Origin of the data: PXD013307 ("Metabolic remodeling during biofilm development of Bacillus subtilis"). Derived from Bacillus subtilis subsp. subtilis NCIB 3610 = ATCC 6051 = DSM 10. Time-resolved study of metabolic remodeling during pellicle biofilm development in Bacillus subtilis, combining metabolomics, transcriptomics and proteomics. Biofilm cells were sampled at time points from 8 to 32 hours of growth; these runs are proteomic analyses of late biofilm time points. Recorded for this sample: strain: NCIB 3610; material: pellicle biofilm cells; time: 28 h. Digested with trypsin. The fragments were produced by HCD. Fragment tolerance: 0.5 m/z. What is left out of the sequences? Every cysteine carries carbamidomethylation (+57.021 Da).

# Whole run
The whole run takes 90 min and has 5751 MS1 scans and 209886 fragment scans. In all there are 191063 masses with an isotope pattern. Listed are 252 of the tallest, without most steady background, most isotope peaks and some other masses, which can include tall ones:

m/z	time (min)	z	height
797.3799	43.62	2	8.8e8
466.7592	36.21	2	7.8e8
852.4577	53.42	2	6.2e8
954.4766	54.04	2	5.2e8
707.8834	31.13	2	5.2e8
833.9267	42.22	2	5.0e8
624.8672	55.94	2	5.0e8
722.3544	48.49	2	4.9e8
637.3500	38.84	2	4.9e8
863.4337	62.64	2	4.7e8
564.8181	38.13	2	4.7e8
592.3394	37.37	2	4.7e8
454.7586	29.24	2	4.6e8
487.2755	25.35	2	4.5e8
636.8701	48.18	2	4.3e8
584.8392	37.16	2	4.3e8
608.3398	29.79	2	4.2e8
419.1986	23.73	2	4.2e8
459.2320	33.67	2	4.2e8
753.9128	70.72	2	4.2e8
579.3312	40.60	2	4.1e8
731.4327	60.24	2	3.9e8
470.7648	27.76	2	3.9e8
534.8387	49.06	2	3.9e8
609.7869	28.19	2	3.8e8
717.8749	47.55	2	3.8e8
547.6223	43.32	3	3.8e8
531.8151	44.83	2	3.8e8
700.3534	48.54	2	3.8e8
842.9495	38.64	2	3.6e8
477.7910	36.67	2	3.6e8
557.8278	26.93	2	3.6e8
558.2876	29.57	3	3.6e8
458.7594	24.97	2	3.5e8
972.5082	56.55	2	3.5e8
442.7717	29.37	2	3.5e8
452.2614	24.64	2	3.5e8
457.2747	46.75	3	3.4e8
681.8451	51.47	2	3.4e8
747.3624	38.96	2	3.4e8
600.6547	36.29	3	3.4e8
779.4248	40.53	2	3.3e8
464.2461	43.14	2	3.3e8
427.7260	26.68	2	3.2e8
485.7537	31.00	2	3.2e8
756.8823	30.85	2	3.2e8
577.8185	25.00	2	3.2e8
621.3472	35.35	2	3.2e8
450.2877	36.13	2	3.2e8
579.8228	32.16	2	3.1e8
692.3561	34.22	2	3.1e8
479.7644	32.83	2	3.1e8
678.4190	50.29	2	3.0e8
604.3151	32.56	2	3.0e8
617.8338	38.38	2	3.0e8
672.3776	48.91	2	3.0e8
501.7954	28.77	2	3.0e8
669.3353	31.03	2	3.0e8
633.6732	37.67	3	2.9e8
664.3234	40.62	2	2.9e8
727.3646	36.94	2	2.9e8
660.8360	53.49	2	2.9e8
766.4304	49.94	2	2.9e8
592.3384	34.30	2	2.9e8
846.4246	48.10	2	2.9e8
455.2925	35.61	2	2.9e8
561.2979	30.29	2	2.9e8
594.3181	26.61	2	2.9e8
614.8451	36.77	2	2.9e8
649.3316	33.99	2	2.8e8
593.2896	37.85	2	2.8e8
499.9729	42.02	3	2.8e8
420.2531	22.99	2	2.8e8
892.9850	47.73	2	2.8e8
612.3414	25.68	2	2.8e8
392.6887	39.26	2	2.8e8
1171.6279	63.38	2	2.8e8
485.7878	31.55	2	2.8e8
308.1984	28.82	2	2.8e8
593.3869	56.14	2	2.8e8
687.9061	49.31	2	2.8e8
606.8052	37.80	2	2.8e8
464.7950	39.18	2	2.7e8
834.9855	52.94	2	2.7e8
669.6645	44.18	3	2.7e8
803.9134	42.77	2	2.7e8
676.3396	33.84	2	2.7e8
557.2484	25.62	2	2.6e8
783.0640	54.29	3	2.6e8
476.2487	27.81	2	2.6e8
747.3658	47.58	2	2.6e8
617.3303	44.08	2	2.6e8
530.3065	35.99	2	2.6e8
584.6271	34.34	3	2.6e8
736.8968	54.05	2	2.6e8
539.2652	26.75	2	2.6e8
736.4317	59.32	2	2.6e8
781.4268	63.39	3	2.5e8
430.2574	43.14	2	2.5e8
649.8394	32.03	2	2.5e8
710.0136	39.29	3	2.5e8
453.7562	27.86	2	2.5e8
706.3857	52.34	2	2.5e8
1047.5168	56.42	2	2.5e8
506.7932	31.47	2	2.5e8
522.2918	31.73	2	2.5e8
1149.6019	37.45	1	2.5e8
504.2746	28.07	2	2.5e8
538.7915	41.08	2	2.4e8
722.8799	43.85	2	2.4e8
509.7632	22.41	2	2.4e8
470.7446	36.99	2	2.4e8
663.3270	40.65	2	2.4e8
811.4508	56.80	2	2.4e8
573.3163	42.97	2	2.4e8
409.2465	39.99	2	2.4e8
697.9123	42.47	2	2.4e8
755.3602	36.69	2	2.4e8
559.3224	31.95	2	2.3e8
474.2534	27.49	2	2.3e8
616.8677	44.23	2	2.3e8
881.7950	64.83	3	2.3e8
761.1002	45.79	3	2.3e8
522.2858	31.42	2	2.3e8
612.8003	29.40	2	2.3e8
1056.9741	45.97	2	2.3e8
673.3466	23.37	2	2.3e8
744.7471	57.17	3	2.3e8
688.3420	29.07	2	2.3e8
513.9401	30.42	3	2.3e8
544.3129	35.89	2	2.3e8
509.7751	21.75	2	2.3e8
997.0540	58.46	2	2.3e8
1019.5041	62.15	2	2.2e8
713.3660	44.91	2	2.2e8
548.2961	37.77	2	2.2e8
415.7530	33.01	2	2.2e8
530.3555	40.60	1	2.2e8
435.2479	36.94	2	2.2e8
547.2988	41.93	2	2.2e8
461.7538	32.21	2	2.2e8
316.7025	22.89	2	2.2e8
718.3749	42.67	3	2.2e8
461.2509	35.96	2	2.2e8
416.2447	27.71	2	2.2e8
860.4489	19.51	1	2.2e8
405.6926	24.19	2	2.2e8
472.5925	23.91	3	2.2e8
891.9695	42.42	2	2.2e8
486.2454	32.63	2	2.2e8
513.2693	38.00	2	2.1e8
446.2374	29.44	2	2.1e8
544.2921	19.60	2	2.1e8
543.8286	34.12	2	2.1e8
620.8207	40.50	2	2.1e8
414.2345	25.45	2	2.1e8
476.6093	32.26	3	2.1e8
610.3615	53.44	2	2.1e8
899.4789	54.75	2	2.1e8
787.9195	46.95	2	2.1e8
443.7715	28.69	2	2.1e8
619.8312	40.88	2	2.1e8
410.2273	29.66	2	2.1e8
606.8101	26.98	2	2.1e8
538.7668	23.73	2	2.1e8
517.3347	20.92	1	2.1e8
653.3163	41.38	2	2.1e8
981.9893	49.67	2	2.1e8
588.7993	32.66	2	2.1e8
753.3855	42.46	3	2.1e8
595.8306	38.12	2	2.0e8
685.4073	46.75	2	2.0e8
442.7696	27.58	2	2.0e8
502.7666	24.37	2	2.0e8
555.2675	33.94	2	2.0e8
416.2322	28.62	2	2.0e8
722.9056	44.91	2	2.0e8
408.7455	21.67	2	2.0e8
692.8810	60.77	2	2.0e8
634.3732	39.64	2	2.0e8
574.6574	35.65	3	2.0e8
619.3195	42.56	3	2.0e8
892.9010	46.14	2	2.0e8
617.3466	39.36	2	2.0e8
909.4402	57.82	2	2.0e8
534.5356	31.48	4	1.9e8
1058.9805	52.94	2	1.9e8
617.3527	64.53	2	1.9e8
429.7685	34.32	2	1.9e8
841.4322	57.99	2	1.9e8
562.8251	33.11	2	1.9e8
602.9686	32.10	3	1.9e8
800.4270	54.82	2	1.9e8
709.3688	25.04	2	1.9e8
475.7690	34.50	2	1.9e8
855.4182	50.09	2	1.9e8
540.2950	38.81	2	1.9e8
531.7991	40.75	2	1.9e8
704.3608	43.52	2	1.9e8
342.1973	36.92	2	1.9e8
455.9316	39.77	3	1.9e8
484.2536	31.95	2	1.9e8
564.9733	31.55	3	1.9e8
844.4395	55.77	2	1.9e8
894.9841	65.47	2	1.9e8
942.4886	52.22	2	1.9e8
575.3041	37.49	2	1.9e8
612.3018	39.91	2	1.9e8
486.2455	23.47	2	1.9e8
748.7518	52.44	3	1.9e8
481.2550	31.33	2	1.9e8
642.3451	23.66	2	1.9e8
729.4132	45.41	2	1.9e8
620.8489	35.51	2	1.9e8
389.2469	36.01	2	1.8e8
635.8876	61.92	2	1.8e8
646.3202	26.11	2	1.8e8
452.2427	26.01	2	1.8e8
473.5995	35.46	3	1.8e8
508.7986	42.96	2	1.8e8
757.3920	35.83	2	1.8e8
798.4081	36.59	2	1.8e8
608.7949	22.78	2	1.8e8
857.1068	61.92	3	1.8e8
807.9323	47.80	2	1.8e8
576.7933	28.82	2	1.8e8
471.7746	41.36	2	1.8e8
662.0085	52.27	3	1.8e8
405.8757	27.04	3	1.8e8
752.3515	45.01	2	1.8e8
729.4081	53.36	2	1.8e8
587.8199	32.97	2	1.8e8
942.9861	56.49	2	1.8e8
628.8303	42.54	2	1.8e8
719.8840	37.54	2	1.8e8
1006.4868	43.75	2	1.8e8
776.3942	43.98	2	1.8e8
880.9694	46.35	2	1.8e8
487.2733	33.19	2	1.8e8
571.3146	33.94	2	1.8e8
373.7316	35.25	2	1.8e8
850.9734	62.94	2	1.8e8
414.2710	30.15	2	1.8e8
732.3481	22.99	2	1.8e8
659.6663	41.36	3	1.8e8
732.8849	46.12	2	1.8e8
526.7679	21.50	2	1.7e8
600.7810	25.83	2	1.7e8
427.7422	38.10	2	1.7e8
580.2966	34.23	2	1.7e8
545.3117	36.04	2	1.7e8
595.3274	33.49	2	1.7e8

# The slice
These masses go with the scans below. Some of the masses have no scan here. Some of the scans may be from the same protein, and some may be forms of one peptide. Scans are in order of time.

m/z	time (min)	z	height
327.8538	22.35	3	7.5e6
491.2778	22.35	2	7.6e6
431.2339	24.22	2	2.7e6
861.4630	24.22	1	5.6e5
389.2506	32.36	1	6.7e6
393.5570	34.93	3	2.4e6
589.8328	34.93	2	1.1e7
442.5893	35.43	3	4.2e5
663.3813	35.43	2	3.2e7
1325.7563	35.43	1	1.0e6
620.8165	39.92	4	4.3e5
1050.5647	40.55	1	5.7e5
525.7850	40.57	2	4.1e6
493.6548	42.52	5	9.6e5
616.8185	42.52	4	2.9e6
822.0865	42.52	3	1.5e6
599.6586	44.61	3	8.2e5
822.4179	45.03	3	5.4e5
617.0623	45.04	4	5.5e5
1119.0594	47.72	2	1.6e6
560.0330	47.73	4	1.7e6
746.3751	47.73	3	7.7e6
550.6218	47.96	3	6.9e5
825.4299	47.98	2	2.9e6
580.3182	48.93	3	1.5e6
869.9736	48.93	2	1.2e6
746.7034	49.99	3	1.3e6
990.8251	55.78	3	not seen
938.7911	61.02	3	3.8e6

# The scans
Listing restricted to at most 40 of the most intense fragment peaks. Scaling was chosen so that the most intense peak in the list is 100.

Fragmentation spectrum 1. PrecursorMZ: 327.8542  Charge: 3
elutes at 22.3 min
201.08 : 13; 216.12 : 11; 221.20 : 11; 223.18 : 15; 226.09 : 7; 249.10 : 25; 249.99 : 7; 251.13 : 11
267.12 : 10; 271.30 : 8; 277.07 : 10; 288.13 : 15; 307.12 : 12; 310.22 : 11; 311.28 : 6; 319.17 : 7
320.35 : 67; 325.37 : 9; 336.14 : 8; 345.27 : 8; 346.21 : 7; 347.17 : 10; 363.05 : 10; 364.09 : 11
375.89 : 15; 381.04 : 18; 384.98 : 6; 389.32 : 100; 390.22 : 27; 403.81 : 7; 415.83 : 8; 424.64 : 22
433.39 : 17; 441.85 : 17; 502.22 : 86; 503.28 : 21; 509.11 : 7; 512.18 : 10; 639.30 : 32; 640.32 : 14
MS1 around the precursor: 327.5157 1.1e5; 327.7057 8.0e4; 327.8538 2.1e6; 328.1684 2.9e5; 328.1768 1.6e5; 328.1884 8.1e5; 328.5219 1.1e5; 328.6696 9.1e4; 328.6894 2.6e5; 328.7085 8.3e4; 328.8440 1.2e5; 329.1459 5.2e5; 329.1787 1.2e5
Proposed sequence: VNEHITIR (99%)
Protein: Putative ribosomal N-acetyltransferase YdaF (ydaF, P96579)
Assignments: y2 (288.13) | y3 (389.32) | y4 (502.22) | y5 (639.30) | y5(2+) (320.35) | y6(2+) (384.98) | y7(2+) (441.85) | y3 13C (390.22) | y4 13C (503.28) | y5 13C (640.32)

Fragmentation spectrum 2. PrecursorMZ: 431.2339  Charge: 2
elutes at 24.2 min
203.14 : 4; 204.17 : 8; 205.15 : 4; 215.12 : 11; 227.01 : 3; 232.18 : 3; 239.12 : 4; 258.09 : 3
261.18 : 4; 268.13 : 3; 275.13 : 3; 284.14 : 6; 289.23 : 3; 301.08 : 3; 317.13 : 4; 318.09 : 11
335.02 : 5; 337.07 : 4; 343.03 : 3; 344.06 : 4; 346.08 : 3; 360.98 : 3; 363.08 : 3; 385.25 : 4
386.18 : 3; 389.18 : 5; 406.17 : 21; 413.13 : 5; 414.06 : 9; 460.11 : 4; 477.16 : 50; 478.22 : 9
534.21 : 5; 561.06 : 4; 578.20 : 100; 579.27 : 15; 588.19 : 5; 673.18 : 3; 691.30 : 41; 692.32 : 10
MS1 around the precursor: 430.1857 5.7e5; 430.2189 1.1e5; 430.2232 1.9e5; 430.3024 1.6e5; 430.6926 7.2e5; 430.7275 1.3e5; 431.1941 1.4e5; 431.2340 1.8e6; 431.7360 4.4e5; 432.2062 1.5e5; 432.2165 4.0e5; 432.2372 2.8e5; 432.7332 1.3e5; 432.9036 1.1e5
Proposed sequence: GIITAACR (99%)
Protein: Putative ribosomal N-acetyltransferase YdaF (ydaF, P96579)
Assignments: y2 (335.02) | y3 (406.17) | y4 (477.16) | y5 (578.20) | y6 (691.30) | b3 (284.14) | b4 (385.25) | y2-18 (317.13) | y2-17 (318.09) | y3-17 (389.18) | y4-17 (460.11) | y4 13C (478.22) | y5 13C (579.27) | y6 13C (692.32)

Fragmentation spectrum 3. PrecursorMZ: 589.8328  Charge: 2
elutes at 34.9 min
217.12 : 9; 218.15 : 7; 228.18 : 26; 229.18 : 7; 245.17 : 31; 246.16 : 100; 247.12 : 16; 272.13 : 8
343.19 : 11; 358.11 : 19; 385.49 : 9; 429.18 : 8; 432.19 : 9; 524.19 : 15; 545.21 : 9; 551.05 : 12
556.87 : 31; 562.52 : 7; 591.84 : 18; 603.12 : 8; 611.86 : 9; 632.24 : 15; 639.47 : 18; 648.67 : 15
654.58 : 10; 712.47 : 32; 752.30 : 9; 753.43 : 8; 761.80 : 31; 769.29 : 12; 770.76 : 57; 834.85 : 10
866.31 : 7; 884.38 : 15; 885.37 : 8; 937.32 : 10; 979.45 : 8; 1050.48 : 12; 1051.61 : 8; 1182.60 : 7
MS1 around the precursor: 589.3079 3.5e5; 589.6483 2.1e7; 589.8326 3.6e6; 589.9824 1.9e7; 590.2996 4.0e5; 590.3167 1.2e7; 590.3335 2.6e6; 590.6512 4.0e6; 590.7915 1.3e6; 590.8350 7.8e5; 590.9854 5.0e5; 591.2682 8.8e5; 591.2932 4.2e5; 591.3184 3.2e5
Proposed sequence: KAEIGYWIAK (90%)
Protein: Putative ribosomal N-acetyltransferase YdaF (ydaF, P96579)
Assignments: y8 (979.45) | y9 (1050.48) | y9 13C (1051.61)

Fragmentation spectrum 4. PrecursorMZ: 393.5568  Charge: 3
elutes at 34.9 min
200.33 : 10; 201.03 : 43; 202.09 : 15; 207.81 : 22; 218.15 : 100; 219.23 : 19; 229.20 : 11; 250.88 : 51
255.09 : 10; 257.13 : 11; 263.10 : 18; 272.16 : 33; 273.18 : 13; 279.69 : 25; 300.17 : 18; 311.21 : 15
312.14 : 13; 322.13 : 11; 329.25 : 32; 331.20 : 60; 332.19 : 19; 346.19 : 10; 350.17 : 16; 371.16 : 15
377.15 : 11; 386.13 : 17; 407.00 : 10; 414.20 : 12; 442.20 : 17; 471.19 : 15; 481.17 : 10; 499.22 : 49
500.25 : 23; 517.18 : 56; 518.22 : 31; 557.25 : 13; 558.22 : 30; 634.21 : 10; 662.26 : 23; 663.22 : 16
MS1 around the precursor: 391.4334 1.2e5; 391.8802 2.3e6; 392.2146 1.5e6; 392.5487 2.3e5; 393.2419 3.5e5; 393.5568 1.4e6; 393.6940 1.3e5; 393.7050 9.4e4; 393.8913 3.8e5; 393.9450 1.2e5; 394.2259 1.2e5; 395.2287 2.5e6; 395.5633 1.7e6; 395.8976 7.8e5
Proposed sequence: KAEIGYWIAK (99%)
Protein: Putative ribosomal N-acetyltransferase YdaF (ydaF, P96579)
Assignments: y2 (218.15) | y3 (331.20) | y4 (517.18) | b3 (329.25) | b4 (442.20) | b6 (662.26) | y2-17 (201.03) | a4 (414.20) | b5 or y4-18 (499.22)

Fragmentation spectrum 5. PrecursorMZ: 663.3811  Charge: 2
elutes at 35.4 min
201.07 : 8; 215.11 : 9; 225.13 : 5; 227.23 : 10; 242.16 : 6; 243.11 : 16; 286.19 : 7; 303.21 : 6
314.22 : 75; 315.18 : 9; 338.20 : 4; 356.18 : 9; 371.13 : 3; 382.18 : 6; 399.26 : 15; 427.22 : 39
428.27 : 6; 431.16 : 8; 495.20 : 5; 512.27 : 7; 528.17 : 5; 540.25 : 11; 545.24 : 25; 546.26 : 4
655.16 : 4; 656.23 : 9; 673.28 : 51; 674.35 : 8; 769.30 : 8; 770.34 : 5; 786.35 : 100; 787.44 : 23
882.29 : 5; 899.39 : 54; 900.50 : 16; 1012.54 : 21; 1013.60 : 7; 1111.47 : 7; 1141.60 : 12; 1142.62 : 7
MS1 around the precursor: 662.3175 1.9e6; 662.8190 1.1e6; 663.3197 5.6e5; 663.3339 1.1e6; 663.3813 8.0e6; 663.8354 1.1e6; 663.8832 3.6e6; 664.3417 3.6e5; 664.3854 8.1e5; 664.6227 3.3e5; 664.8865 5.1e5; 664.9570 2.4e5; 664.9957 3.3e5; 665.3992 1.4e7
Proposed sequence: LAELIIQNQQR (99%)
Protein: Putative ribosomal N-acetyltransferase YdaF (ydaF, P96579)
Assignments: y2 (303.21) | y3 (431.16) | y4 (545.24) | y5 (673.28) | y6 (786.35) | y7 (899.39) | y8 (1012.54) | y9 (1141.60) | b3 (314.22) | b4 (427.22) | b5 (540.25) | y4-17 (528.17) | y5-17 (656.23) | y6-17 (769.30) | a4 (399.26) | a5 (512.27) | b4 13C (428.27) | y4 13C (546.26) | y5 13C (674.35) | y6-17 13C (770.34) | y6 13C (787.44) | y7 13C (900.50) | y8 13C (1013.60) | y9 13C (1142.62)

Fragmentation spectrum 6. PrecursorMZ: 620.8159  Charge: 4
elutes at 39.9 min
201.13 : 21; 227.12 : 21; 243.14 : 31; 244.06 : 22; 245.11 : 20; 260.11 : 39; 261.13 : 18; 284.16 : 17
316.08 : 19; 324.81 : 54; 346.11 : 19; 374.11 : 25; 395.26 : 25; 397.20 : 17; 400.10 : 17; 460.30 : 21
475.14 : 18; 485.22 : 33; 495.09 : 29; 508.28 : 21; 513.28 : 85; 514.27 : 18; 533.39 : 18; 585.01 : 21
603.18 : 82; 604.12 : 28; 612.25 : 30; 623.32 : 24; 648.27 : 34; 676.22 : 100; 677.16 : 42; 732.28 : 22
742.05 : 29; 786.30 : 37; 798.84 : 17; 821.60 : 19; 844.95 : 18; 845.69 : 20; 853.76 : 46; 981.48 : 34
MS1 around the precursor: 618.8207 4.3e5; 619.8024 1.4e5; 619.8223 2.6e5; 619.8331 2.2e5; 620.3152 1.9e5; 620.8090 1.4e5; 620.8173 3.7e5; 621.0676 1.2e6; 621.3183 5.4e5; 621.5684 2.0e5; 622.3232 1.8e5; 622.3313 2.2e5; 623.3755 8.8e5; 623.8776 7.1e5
Proposed sequence: ARDGLYVNGM(ox)HHDLVYYSLLK (99%)
Protein: Putative ribosomal N-acetyltransferase YdaF (ydaF, P96579)
Assignments: y2 (260.11) | y4 (460.30) | y5 (623.32) | y6 (786.30) | y14(2+) (853.76) | b4 (400.10) | b5 (513.28) | b6 (676.22) | b13(2+) (742.05) | b14(2+) (798.84) | b13(3+) or b5-18 (495.09) | b5 13C (514.27) | b6 13C (677.16)

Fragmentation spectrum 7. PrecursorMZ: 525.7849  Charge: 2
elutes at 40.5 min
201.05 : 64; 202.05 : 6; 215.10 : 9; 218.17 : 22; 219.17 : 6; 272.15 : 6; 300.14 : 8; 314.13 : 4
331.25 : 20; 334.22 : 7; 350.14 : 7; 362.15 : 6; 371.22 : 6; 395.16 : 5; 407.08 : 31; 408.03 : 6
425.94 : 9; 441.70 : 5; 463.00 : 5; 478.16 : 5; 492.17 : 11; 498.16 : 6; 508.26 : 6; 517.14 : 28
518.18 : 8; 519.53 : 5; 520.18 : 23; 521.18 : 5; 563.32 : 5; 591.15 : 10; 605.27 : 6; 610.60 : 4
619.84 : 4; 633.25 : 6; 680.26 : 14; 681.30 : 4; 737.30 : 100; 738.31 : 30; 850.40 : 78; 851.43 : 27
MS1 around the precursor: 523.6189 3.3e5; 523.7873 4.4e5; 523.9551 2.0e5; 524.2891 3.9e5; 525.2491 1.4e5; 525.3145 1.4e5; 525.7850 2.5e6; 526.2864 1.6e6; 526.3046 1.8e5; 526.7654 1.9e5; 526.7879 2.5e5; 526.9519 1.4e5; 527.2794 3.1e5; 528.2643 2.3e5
Against scan 4, this peptide measures about 128.09 Da lighter. Shared peaks include scan 4's y2 and y3. Moved by the same mass: that scan's b3 to 201.05 (b2 here).
Proposed sequence: AEIGYWIAK (99%)
Protein: Putative ribosomal N-acetyltransferase YdaF (ydaF, P96579)
Assignments: y2 (218.17) | y3 (331.25) | y5 (680.26) | y6 (737.30) | y7 (850.40) | y7(2+) (425.94) | b2 (201.05) | b4 (371.22) | y5 13C (681.30) | y6 13C (738.31) | y7 13C (851.43)

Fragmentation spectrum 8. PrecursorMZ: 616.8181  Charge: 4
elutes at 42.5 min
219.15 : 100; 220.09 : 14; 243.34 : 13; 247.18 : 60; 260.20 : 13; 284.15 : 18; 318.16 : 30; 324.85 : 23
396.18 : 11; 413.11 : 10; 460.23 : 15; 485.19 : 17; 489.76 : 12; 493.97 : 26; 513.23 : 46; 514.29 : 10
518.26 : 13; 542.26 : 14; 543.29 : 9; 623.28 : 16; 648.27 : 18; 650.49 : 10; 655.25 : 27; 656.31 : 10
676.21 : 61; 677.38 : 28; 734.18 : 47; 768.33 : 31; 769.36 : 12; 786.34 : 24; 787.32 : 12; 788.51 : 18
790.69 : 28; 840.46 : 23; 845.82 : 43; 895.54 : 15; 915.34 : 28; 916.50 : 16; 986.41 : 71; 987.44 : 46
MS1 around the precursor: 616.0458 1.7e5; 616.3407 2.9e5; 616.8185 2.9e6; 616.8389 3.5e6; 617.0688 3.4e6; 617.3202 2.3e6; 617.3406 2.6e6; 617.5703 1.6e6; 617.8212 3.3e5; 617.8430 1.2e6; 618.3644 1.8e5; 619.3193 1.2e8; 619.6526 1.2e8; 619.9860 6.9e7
Against scan 6, the neutral mass is about 15.99 Da lighter. Shared peaks include that scan's b5, y2, y4, y5 and y6. Shifted by that mass, divided by the ion's charge: scan 6's b13(2+) to 734.18, b14(2+) to 790.69, y14(2+) to 845.82.
Proposed sequence: ARDGLYVNGMHHDLVYYSLLK (99%)
Protein: Putative ribosomal N-acetyltransferase YdaF (ydaF, P96579)
Assignments: y2 (260.20) | y4 (460.23) | y5 (623.28) | y6 (786.34) | y13(2+) (788.51) | y14(2+) (845.82) | b5 (513.23) | b13(2+) (734.18) | b13(3+) (489.76) | b14(2+) (790.69) | a5 (485.19) | a6 (648.27) | b6 or b12(2+) (676.21) | b5 13C (514.29) | y6 13C (787.32)

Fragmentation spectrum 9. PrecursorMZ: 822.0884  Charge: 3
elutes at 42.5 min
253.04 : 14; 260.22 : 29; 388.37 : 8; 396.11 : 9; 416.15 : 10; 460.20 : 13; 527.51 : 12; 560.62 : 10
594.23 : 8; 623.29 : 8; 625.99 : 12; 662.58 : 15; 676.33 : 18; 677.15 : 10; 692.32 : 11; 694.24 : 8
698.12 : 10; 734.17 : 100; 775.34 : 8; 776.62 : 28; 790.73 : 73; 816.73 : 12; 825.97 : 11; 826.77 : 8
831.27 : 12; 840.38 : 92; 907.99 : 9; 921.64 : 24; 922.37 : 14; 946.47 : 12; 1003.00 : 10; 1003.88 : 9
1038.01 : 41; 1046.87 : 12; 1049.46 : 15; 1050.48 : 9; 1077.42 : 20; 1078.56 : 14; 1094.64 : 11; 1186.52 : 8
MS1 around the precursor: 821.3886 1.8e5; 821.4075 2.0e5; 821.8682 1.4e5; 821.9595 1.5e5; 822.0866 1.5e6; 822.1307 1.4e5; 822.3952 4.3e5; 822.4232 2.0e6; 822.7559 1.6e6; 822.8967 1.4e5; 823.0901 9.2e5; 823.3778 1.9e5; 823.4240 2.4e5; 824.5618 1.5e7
Same neutral mass as scan 8, in a different charge state and at about the same time. The peaks in common include scan 8's b13(2+), b14(2+), y2, y4 and y5.
Proposed sequence: ARDGLYVNGMHHDLVYYSLLK (99%)
Protein: Putative ribosomal N-acetyltransferase YdaF (ydaF, P96579)
Assignments: y2 (260.22) | y4 (460.20) | y5 (623.29) | y10(2+) (625.99) | y11(2+) (694.24) | b7 (775.34) | b7(2+) (388.37) | b9 (946.47) | b10 (1077.42) | b13(2+) (734.17) | b14(2+) (790.73) | b14(3+) (527.51) | b15(2+) (840.38) | b16(2+) (921.64) | b17(2+) (1003.00) | b18(2+) (1046.87) | b18(3+) (698.12) | b6 or b12(2+) (676.33) | b10 13C (1078.56)

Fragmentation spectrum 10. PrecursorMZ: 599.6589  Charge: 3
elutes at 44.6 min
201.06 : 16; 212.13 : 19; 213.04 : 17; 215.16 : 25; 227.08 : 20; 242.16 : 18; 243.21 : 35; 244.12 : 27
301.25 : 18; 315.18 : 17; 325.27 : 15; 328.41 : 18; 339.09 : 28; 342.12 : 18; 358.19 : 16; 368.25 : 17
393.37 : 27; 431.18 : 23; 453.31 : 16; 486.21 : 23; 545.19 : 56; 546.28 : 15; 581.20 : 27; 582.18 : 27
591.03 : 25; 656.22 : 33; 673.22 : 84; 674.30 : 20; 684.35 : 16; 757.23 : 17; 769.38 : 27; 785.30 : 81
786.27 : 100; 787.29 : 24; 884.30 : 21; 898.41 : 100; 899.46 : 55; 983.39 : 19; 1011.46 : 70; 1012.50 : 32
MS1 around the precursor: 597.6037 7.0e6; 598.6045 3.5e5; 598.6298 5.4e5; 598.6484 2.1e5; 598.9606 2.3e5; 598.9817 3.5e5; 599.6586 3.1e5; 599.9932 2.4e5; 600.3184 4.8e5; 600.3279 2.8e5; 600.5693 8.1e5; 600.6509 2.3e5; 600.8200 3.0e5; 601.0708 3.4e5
Compared with scan 5, the neutral mass is about 471.21 Da heavier. Shared peaks include scan 5's y3, y4, y5 and y6. Shifted by that mass: scan 5's b3 to 785.30 (b7 here), b4 to 898.41 (b8 here), b5 to 1011.46 (b9 here).
Proposed sequence: DAERLAELIIQNQQR (99%)
Protein: Putative ribosomal N-acetyltransferase YdaF (ydaF, P96579)
Assignments: y3 (431.18) | y4 (545.19) | y5 (673.22) | y6 (786.27) | b6 (656.22) | b7 (785.30) | b7(2+) (393.37) | b8 (898.41) | b9 (1011.46) | b12(2+) (684.35) | y6-17 (769.38) | y4 13C (546.28) | y5 13C (674.30) | y6 13C (787.29)

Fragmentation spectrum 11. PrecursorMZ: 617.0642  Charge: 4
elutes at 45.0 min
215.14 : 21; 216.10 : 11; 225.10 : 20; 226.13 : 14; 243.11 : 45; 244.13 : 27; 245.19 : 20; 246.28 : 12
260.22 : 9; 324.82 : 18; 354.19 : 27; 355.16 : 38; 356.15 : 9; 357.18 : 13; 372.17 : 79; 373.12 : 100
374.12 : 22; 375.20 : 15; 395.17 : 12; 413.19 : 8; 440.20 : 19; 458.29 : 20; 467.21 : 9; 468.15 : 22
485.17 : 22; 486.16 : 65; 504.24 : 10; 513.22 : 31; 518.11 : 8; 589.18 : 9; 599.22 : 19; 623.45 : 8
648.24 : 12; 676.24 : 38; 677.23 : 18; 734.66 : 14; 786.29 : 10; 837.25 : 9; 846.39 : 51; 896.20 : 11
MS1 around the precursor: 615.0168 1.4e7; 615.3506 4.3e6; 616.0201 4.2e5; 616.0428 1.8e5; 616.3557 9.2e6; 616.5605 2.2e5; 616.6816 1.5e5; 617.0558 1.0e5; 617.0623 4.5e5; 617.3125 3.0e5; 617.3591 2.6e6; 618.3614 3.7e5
Relative to scan 9, this peptide measures about 0.98 Da heavier. Recurring here: that scan's b13(2+), y2 and y5.
Proposed sequence: ARDGLYVN(deam)GMHHDLVYYSLLK (80%)
Protein: Putative ribosomal N-acetyltransferase YdaF (ydaF, P96579), if the peptide is right
Assignments: y2 (260.22) | y3 (373.12) | y5 (623.45) | y6 (786.29) | y14(2+) (846.39) | b5 (513.22) | b6 (676.24) | b13(2+) (734.66) | y2-17 (243.11) | y3-18 (355.16) | b11-18(2+) (599.22) | a5 (485.17) | a6 (648.24) | y3-18 13C (356.15) | y3 13C (374.12) | b6 13C (677.23)

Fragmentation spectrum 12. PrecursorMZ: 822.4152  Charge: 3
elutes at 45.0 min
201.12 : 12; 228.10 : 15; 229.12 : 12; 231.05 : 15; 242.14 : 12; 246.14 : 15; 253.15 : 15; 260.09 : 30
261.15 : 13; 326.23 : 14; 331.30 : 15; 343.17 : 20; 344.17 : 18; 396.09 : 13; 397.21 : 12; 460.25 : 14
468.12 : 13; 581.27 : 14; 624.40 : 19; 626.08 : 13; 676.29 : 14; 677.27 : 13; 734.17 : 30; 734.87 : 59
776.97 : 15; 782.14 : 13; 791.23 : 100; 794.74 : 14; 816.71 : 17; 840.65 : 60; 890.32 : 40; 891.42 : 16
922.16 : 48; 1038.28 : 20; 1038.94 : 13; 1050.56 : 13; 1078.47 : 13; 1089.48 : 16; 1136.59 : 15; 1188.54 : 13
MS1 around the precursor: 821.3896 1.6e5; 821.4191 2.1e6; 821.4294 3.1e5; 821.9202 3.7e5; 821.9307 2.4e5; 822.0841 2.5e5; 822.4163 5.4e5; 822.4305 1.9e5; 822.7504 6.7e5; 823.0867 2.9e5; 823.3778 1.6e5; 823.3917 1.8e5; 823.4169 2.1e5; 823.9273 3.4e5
Against scan 9, this peptide measures about 0.98 Da heavier. The peaks in common include scan 9's b13(2+), b15(2+), y2, y4 and y10(2+).
Proposed sequence: ARDGLYVN(deam)GMHHDLVYYSLLK (90%)
Protein: Putative ribosomal N-acetyltransferase YdaF (ydaF, P96579)
Assignments: y2 (260.09) | y4 (460.25) | y10(2+) (626.08) | b2 (228.10) | b3 (343.17) | b6 (676.29) | b8 (890.32) | b10 (1078.47) | b13(2+) (734.17) | b14(2+) (791.23) | b15(2+) (840.65) | b16(2+) (922.16) | y2-18 (242.14) | y20-18(2+) (1188.54) | prec-18(3+) (816.71) | b8 13C (891.42)

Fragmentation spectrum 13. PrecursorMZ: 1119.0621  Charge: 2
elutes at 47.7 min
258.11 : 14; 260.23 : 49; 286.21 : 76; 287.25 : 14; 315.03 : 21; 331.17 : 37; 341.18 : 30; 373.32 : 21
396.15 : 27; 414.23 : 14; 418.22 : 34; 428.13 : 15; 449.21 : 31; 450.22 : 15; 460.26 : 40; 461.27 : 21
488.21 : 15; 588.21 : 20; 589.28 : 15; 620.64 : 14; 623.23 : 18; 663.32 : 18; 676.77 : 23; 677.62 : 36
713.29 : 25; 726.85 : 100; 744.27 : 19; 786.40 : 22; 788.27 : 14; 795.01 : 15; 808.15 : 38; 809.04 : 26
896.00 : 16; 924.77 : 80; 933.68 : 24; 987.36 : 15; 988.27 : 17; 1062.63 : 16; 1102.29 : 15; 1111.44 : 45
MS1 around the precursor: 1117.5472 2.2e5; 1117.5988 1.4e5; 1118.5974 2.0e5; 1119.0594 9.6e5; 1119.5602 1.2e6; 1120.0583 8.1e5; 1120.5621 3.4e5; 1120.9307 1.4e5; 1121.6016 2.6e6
Compared with scan 8, the neutral mass is about 227.13 Da lighter. Shared peaks include scan 8's y2, y4 and y6. Shifted by that mass, divided by the ion's charge: that scan's b5 to 286.21 (b3 here), b14(2+) to 676.77 (b12(2+) here).
Proposed sequence: DGLYVNGMHHDLVYYSLLK (99%)
Protein: Putative ribosomal N-acetyltransferase YdaF (ydaF, P96579)
Assignments: y2 (260.23) | y3 (373.32) | y4 (460.26) | y6 (786.40) | b3 (286.21) | b4 (449.21) | b9 (987.36) | b12(2+) (676.77) | b14(2+) (808.15) | a3 (258.11)

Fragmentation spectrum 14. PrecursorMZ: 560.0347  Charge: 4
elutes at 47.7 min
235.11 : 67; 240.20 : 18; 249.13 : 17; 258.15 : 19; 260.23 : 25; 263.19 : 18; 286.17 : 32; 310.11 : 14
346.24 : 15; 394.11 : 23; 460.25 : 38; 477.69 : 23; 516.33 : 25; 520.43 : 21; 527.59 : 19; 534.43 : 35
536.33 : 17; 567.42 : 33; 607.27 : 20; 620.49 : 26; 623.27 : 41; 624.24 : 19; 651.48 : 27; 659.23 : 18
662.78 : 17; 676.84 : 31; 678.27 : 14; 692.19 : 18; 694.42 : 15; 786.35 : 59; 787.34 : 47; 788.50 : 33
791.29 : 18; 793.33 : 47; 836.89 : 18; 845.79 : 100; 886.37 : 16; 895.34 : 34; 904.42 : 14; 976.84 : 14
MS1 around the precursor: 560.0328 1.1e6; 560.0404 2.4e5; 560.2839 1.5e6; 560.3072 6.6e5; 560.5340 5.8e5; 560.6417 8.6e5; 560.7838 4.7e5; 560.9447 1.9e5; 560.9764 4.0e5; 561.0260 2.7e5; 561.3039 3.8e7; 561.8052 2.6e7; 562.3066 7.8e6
The same neutral mass as scan 13, in a different charge state and at about the same time. Recurring here: that scan's b3, b12(2+), y2, y4 and y6.
Proposed sequence: DGLYVNGMHHDLVYYSLLK (99%)
Protein: Putative ribosomal N-acetyltransferase YdaF (ydaF, P96579)
Assignments: y2 (260.23) | y4 (460.25) | y5 (623.27) | y6 (786.35) | y11(2+) (694.42) | y14(2+) (845.79) | y15(2+) (895.34) | y16(2+) (976.84) | y16(3+) (651.48) | b3 (286.17) | b11(2+) (620.49) | b12(2+) (676.84) | a3 (258.15) | y5 13C (624.24)

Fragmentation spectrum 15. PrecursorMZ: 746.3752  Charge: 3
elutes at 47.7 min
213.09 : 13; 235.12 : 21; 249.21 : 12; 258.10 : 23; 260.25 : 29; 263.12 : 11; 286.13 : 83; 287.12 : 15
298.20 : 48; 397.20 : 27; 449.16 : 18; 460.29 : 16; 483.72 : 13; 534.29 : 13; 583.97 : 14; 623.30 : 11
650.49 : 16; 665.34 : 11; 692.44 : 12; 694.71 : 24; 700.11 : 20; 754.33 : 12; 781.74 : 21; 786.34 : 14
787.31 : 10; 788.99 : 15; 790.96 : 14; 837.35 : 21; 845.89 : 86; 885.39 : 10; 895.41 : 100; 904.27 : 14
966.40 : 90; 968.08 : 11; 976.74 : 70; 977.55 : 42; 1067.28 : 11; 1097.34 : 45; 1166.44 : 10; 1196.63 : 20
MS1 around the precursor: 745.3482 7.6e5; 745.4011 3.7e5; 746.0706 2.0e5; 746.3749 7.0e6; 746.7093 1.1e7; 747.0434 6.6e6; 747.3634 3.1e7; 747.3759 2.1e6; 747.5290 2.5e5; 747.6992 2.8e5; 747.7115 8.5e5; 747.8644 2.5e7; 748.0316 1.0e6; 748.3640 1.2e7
The same neutral mass as scan 13, in a different charge state and at about the same time. Recurring here: scan 13's b3, b4, y2, y4 and y6.
Proposed sequence: DGLYVNGMHHDLVYYSLLK (99%)
Protein: Putative ribosomal N-acetyltransferase YdaF (ydaF, P96579)
Assignments: y2 (260.25) | y4 (460.29) | y5 (623.30) | y6 (786.34) | y7 (885.39) | y11(2+) (694.71) | y14(2+) (845.89) | y15(2+) (895.41) | y16(2+) (976.74) | b3 (286.13) | b4 (449.16) | a3 (258.10)

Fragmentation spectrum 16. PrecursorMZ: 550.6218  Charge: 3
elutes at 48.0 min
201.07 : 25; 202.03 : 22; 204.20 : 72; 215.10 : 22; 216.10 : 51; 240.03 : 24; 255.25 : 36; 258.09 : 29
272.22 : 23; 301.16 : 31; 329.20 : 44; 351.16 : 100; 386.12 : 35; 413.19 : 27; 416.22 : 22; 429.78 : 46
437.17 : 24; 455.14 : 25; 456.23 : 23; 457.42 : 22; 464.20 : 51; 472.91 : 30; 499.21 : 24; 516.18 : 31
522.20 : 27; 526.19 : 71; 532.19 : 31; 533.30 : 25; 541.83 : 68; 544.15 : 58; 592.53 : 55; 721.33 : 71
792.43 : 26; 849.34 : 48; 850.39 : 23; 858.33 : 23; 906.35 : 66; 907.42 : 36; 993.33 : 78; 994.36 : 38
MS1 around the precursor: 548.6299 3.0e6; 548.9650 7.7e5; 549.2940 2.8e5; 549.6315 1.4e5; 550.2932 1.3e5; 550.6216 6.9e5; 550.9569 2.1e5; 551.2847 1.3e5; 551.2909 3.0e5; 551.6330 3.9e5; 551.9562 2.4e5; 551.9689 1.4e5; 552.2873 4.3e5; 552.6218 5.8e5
Proposed sequence: SAGLSGAISGGAEQLFGK (99%)
Protein: Probable protein-export membrane protein SecG (secG, O32233)
Assignments: y2 (204.20) | y3 (351.16) | y4 (464.20) | y5 (592.53) | y6 (721.33) | y7 (792.43) | y8 (849.34) | y9 (906.35) | y10 (993.33) | b3 (216.10) | b4 (329.20) | b5 (416.22) | b7 (544.15) | b11 (858.33) | b11(2+) (429.78) | b6-18 (455.14) | b7-18 (526.19) | y8 13C (850.39) | y9 13C (907.42) | y10 13C (994.36)

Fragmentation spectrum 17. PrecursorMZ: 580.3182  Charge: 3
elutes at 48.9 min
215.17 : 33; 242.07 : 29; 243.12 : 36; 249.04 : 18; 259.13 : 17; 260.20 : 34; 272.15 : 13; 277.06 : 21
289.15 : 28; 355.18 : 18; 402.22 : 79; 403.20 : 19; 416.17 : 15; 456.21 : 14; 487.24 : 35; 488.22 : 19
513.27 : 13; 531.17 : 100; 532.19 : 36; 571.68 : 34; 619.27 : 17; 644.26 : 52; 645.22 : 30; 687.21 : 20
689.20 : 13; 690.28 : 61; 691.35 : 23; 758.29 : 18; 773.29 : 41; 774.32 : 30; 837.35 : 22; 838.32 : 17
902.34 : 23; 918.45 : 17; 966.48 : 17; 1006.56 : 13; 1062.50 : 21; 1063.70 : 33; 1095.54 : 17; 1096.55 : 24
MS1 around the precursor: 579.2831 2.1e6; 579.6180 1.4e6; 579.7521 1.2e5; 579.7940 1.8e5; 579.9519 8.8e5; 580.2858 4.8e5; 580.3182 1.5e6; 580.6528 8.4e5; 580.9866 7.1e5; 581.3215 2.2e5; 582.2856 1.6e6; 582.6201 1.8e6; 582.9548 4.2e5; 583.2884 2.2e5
Proposed sequence: KLITYAFEELELNR (99%)
Protein: Putative ribosomal N-acetyltransferase YdaF (ydaF, P96579)
Assignments: y2 (289.15) | y3 (402.22) | y4 (531.17) | y5 (644.26) | y6 (773.29) | y7 (902.34) | b2 (242.07) | b3 (355.18) | b4 (456.21) | b5 (619.27) | b6 (690.28) | b7 (837.35) | b8 (966.48) | b9 (1095.54) | y4-18 (513.27) | y3 13C (403.20) | y4 13C (532.19) | b6 13C (691.35)

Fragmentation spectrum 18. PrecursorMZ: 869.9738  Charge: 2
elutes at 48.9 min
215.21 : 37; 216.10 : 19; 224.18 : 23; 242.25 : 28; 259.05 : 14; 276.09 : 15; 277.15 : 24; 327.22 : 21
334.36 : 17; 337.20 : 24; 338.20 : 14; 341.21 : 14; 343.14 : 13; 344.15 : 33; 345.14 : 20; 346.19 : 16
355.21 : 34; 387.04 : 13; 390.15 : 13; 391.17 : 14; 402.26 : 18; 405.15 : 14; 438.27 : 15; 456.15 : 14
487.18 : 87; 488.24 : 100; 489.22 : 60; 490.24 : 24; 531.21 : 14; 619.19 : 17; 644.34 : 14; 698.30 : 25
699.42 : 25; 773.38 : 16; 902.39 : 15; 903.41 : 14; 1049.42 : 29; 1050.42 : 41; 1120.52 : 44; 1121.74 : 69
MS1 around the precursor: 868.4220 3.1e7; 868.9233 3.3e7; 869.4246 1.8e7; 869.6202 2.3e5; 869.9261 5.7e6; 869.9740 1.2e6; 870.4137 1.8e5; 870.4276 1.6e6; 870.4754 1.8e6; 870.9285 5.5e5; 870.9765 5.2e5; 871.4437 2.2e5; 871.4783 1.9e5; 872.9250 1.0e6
The same neutral mass as scan 17, in a different charge state and at about the same time. Recurring here: scan 17's b2, b3, b4, y3, y4, y5, y6 and y7.
Proposed sequence: KLITYAFEELELNR (99%)
Protein: Putative ribosomal N-acetyltransferase YdaF (ydaF, P96579)
Assignments: y3 (402.26) | y4 (531.21) | y5 (644.34) | y6 (773.38) | y7 (902.39) | y8 (1049.42) | y9 (1120.52) | b2 (242.25) | b3 (355.21) | b4 (456.15) | b2-18 (224.18) | b3-18 (337.20) | b4-18 (438.27) | a3 (327.22)

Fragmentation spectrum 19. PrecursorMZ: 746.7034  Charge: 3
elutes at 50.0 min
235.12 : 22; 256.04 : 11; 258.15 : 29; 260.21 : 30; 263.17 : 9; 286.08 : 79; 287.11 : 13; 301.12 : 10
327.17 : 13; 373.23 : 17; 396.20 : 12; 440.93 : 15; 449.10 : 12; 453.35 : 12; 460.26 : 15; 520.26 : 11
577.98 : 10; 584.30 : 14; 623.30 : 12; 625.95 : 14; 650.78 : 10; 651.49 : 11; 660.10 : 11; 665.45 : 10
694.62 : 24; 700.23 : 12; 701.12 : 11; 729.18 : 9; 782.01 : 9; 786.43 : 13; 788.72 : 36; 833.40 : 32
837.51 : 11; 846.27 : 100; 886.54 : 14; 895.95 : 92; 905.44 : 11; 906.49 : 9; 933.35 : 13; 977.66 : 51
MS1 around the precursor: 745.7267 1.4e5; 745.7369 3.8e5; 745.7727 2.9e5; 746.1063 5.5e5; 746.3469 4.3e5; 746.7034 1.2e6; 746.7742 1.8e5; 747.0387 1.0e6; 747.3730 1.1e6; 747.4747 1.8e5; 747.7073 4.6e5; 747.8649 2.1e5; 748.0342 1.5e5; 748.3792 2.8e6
Relative to scan 14, the neutral mass is about 0.98 Da heavier. Recurring here: scan 14's b3, y2, y4, y5, y6, y11(2+) and y14(2+).
Proposed sequence: DGLYVN(deam)GMHHDLVYYSLLK (75%)
Protein: Putative ribosomal N-acetyltransferase YdaF (ydaF, P96579), if the peptide is right
Assignments: y2 (260.21) | y3 (373.23) | y4 (460.26) | y5 (623.30) | y6 (786.43) | y10(2+) (625.95) | y11(2+) (694.62) | y13(2+) (788.72) | y14(2+) (846.27) | y15(2+) (895.95) | b3 (286.08) | b4 (449.10) | b16(2+) (933.35) | y15-18(2+) (886.54) | a3 (258.15)

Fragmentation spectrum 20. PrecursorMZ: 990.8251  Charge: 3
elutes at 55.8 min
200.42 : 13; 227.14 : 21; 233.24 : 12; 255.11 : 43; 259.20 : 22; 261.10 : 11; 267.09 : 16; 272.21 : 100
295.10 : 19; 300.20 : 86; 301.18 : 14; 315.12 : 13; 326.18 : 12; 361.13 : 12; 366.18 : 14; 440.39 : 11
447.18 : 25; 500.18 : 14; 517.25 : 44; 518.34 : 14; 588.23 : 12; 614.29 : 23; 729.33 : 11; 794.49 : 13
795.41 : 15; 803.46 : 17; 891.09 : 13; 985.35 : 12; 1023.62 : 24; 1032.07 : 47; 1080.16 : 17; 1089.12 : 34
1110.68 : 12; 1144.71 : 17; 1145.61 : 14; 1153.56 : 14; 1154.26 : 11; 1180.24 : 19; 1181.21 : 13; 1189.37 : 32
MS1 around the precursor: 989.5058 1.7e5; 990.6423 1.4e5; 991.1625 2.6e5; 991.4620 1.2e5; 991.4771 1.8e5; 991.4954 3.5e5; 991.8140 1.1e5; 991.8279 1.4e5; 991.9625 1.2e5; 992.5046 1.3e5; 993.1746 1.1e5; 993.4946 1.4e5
Proposed sequence: WLFFAENPSSADTYRETIIPDWRR (90%)
Protein: Putative ribosomal N-acetyltransferase YdaF (ydaF, P96579)
Assignments: y3 (517.25) | y3(2+) (259.20) | y5 (729.33) | y12(2+) (803.46) | y17(2+) (1032.07) | y18(2+) (1089.12) | y19(2+) (1153.56) | y20(2+) (1189.37) | b2 (300.20) | b3 (447.18) | y3-17 (500.18) | y4-18 (614.29) | y18-18(2+) (1080.16) | y19-18(2+) (1144.71) | y20-18(2+) (1180.24) | a2 (272.21) | b6 or y12-18(2+) (794.49) | y3 13C (518.34)

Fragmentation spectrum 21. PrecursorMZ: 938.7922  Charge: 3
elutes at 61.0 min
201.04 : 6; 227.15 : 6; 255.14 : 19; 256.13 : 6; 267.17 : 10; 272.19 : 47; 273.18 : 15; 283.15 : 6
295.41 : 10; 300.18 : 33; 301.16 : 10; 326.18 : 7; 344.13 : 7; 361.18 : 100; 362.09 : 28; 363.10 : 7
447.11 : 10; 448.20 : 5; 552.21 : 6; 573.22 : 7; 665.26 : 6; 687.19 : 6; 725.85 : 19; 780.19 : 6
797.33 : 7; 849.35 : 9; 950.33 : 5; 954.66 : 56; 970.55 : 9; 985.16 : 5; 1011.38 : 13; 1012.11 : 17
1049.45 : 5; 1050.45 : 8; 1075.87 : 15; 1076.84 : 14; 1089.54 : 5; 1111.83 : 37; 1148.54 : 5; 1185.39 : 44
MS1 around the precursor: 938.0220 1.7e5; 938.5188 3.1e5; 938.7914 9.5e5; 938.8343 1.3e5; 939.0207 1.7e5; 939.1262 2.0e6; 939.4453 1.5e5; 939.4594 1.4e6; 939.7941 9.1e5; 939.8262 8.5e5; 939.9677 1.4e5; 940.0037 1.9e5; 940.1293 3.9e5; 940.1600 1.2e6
Relative to scan 20, the neutral mass is about 156.10 Da lighter. Recurring here: that scan's b2 and b3. Shifted by that mass, divided by the ion's charge: that scan's y3 to 361.18 (y2 here), y5 to 573.22 (y4 here), y12(2+) to 725.85 (y11(2+) here), y19(2+) to 1075.87 (y18(2+) here).
Proposed sequence: WLFFAENPSSADTYRETIIPDWR (90%)
Protein: Putative ribosomal N-acetyltransferase YdaF (ydaF, P96579)
Assignments: y2 (361.18) | y4 (573.22) | y9 (1185.39) | y11(2+) (725.85) | y18(2+) (1075.87) | b2 (300.18) | b3 (447.11) | b5 (665.26) | a2 (272.19) | y17(2+) or y8-18 (1011.38) | y2 13C (362.09)

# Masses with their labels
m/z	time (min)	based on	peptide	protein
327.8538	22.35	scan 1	VNEHITIR	ydaF
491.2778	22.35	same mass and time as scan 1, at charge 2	VNEHITIR	ydaF
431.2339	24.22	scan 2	GIITAACR	ydaF
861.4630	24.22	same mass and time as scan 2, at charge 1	GIITAACR	ydaF
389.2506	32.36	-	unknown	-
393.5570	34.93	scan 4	KAEIGYWIAK	ydaF
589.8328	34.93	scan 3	KAEIGYWIAK	ydaF
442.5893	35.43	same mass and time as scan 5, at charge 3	LAELIIQNQQR	ydaF
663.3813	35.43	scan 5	LAELIIQNQQR	ydaF
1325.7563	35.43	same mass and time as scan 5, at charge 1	LAELIIQNQQR	ydaF
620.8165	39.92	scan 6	ARDGLYVNGM(ox)HHDLVYYSLLK	ydaF
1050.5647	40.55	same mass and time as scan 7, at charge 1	AEIGYWIAK	ydaF
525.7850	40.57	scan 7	AEIGYWIAK	ydaF
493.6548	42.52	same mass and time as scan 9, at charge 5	ARDGLYVNGMHHDLVYYSLLK	ydaF
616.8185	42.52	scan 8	ARDGLYVNGMHHDLVYYSLLK	ydaF
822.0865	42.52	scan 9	ARDGLYVNGMHHDLVYYSLLK	ydaF
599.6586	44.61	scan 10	DAERLAELIIQNQQR	ydaF
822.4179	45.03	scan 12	ARDGLYVN(deam)GMHHDLVYYSLLK	ydaF
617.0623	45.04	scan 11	ARDGLYVN(deam)GMHHDLVYYSLLK (uncertain)	ydaF, if the peptide is right
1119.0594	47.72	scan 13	DGLYVNGMHHDLVYYSLLK	ydaF
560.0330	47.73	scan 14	DGLYVNGMHHDLVYYSLLK	ydaF
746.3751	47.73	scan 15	DGLYVNGMHHDLVYYSLLK	ydaF
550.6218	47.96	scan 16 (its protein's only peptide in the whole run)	SAGLSGAISGGAEQLFGK	secG (rests on one peptide)
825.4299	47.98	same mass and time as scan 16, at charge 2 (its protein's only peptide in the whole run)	SAGLSGAISGGAEQLFGK	secG (rests on one peptide)
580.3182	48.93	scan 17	KLITYAFEELELNR	ydaF
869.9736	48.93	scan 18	KLITYAFEELELNR	ydaF
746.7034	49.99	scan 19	DGLYVN(deam)GMHHDLVYYSLLK (uncertain)	ydaF, if the peptide is right
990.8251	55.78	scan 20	WLFFAENPSSADTYRETIIPDWRR	ydaF
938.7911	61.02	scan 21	WLFFAENPSSADTYRETIIPDWR	ydaF

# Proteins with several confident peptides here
- Scans 1, 2, 3, 4, 5, 6, 7, 8, 9, 10, 12, 13, 14, 15, 17, 18, 20 and 21: 11 peptides of Putative ribosomal N-acetyltransferase YdaF (ydaF, P96579). These scans cover residues 6-13, 19-33, 37-60, 93-102, 108-129 and 156-176 of its 183 residues. Scans 11 and 19 may belong here too.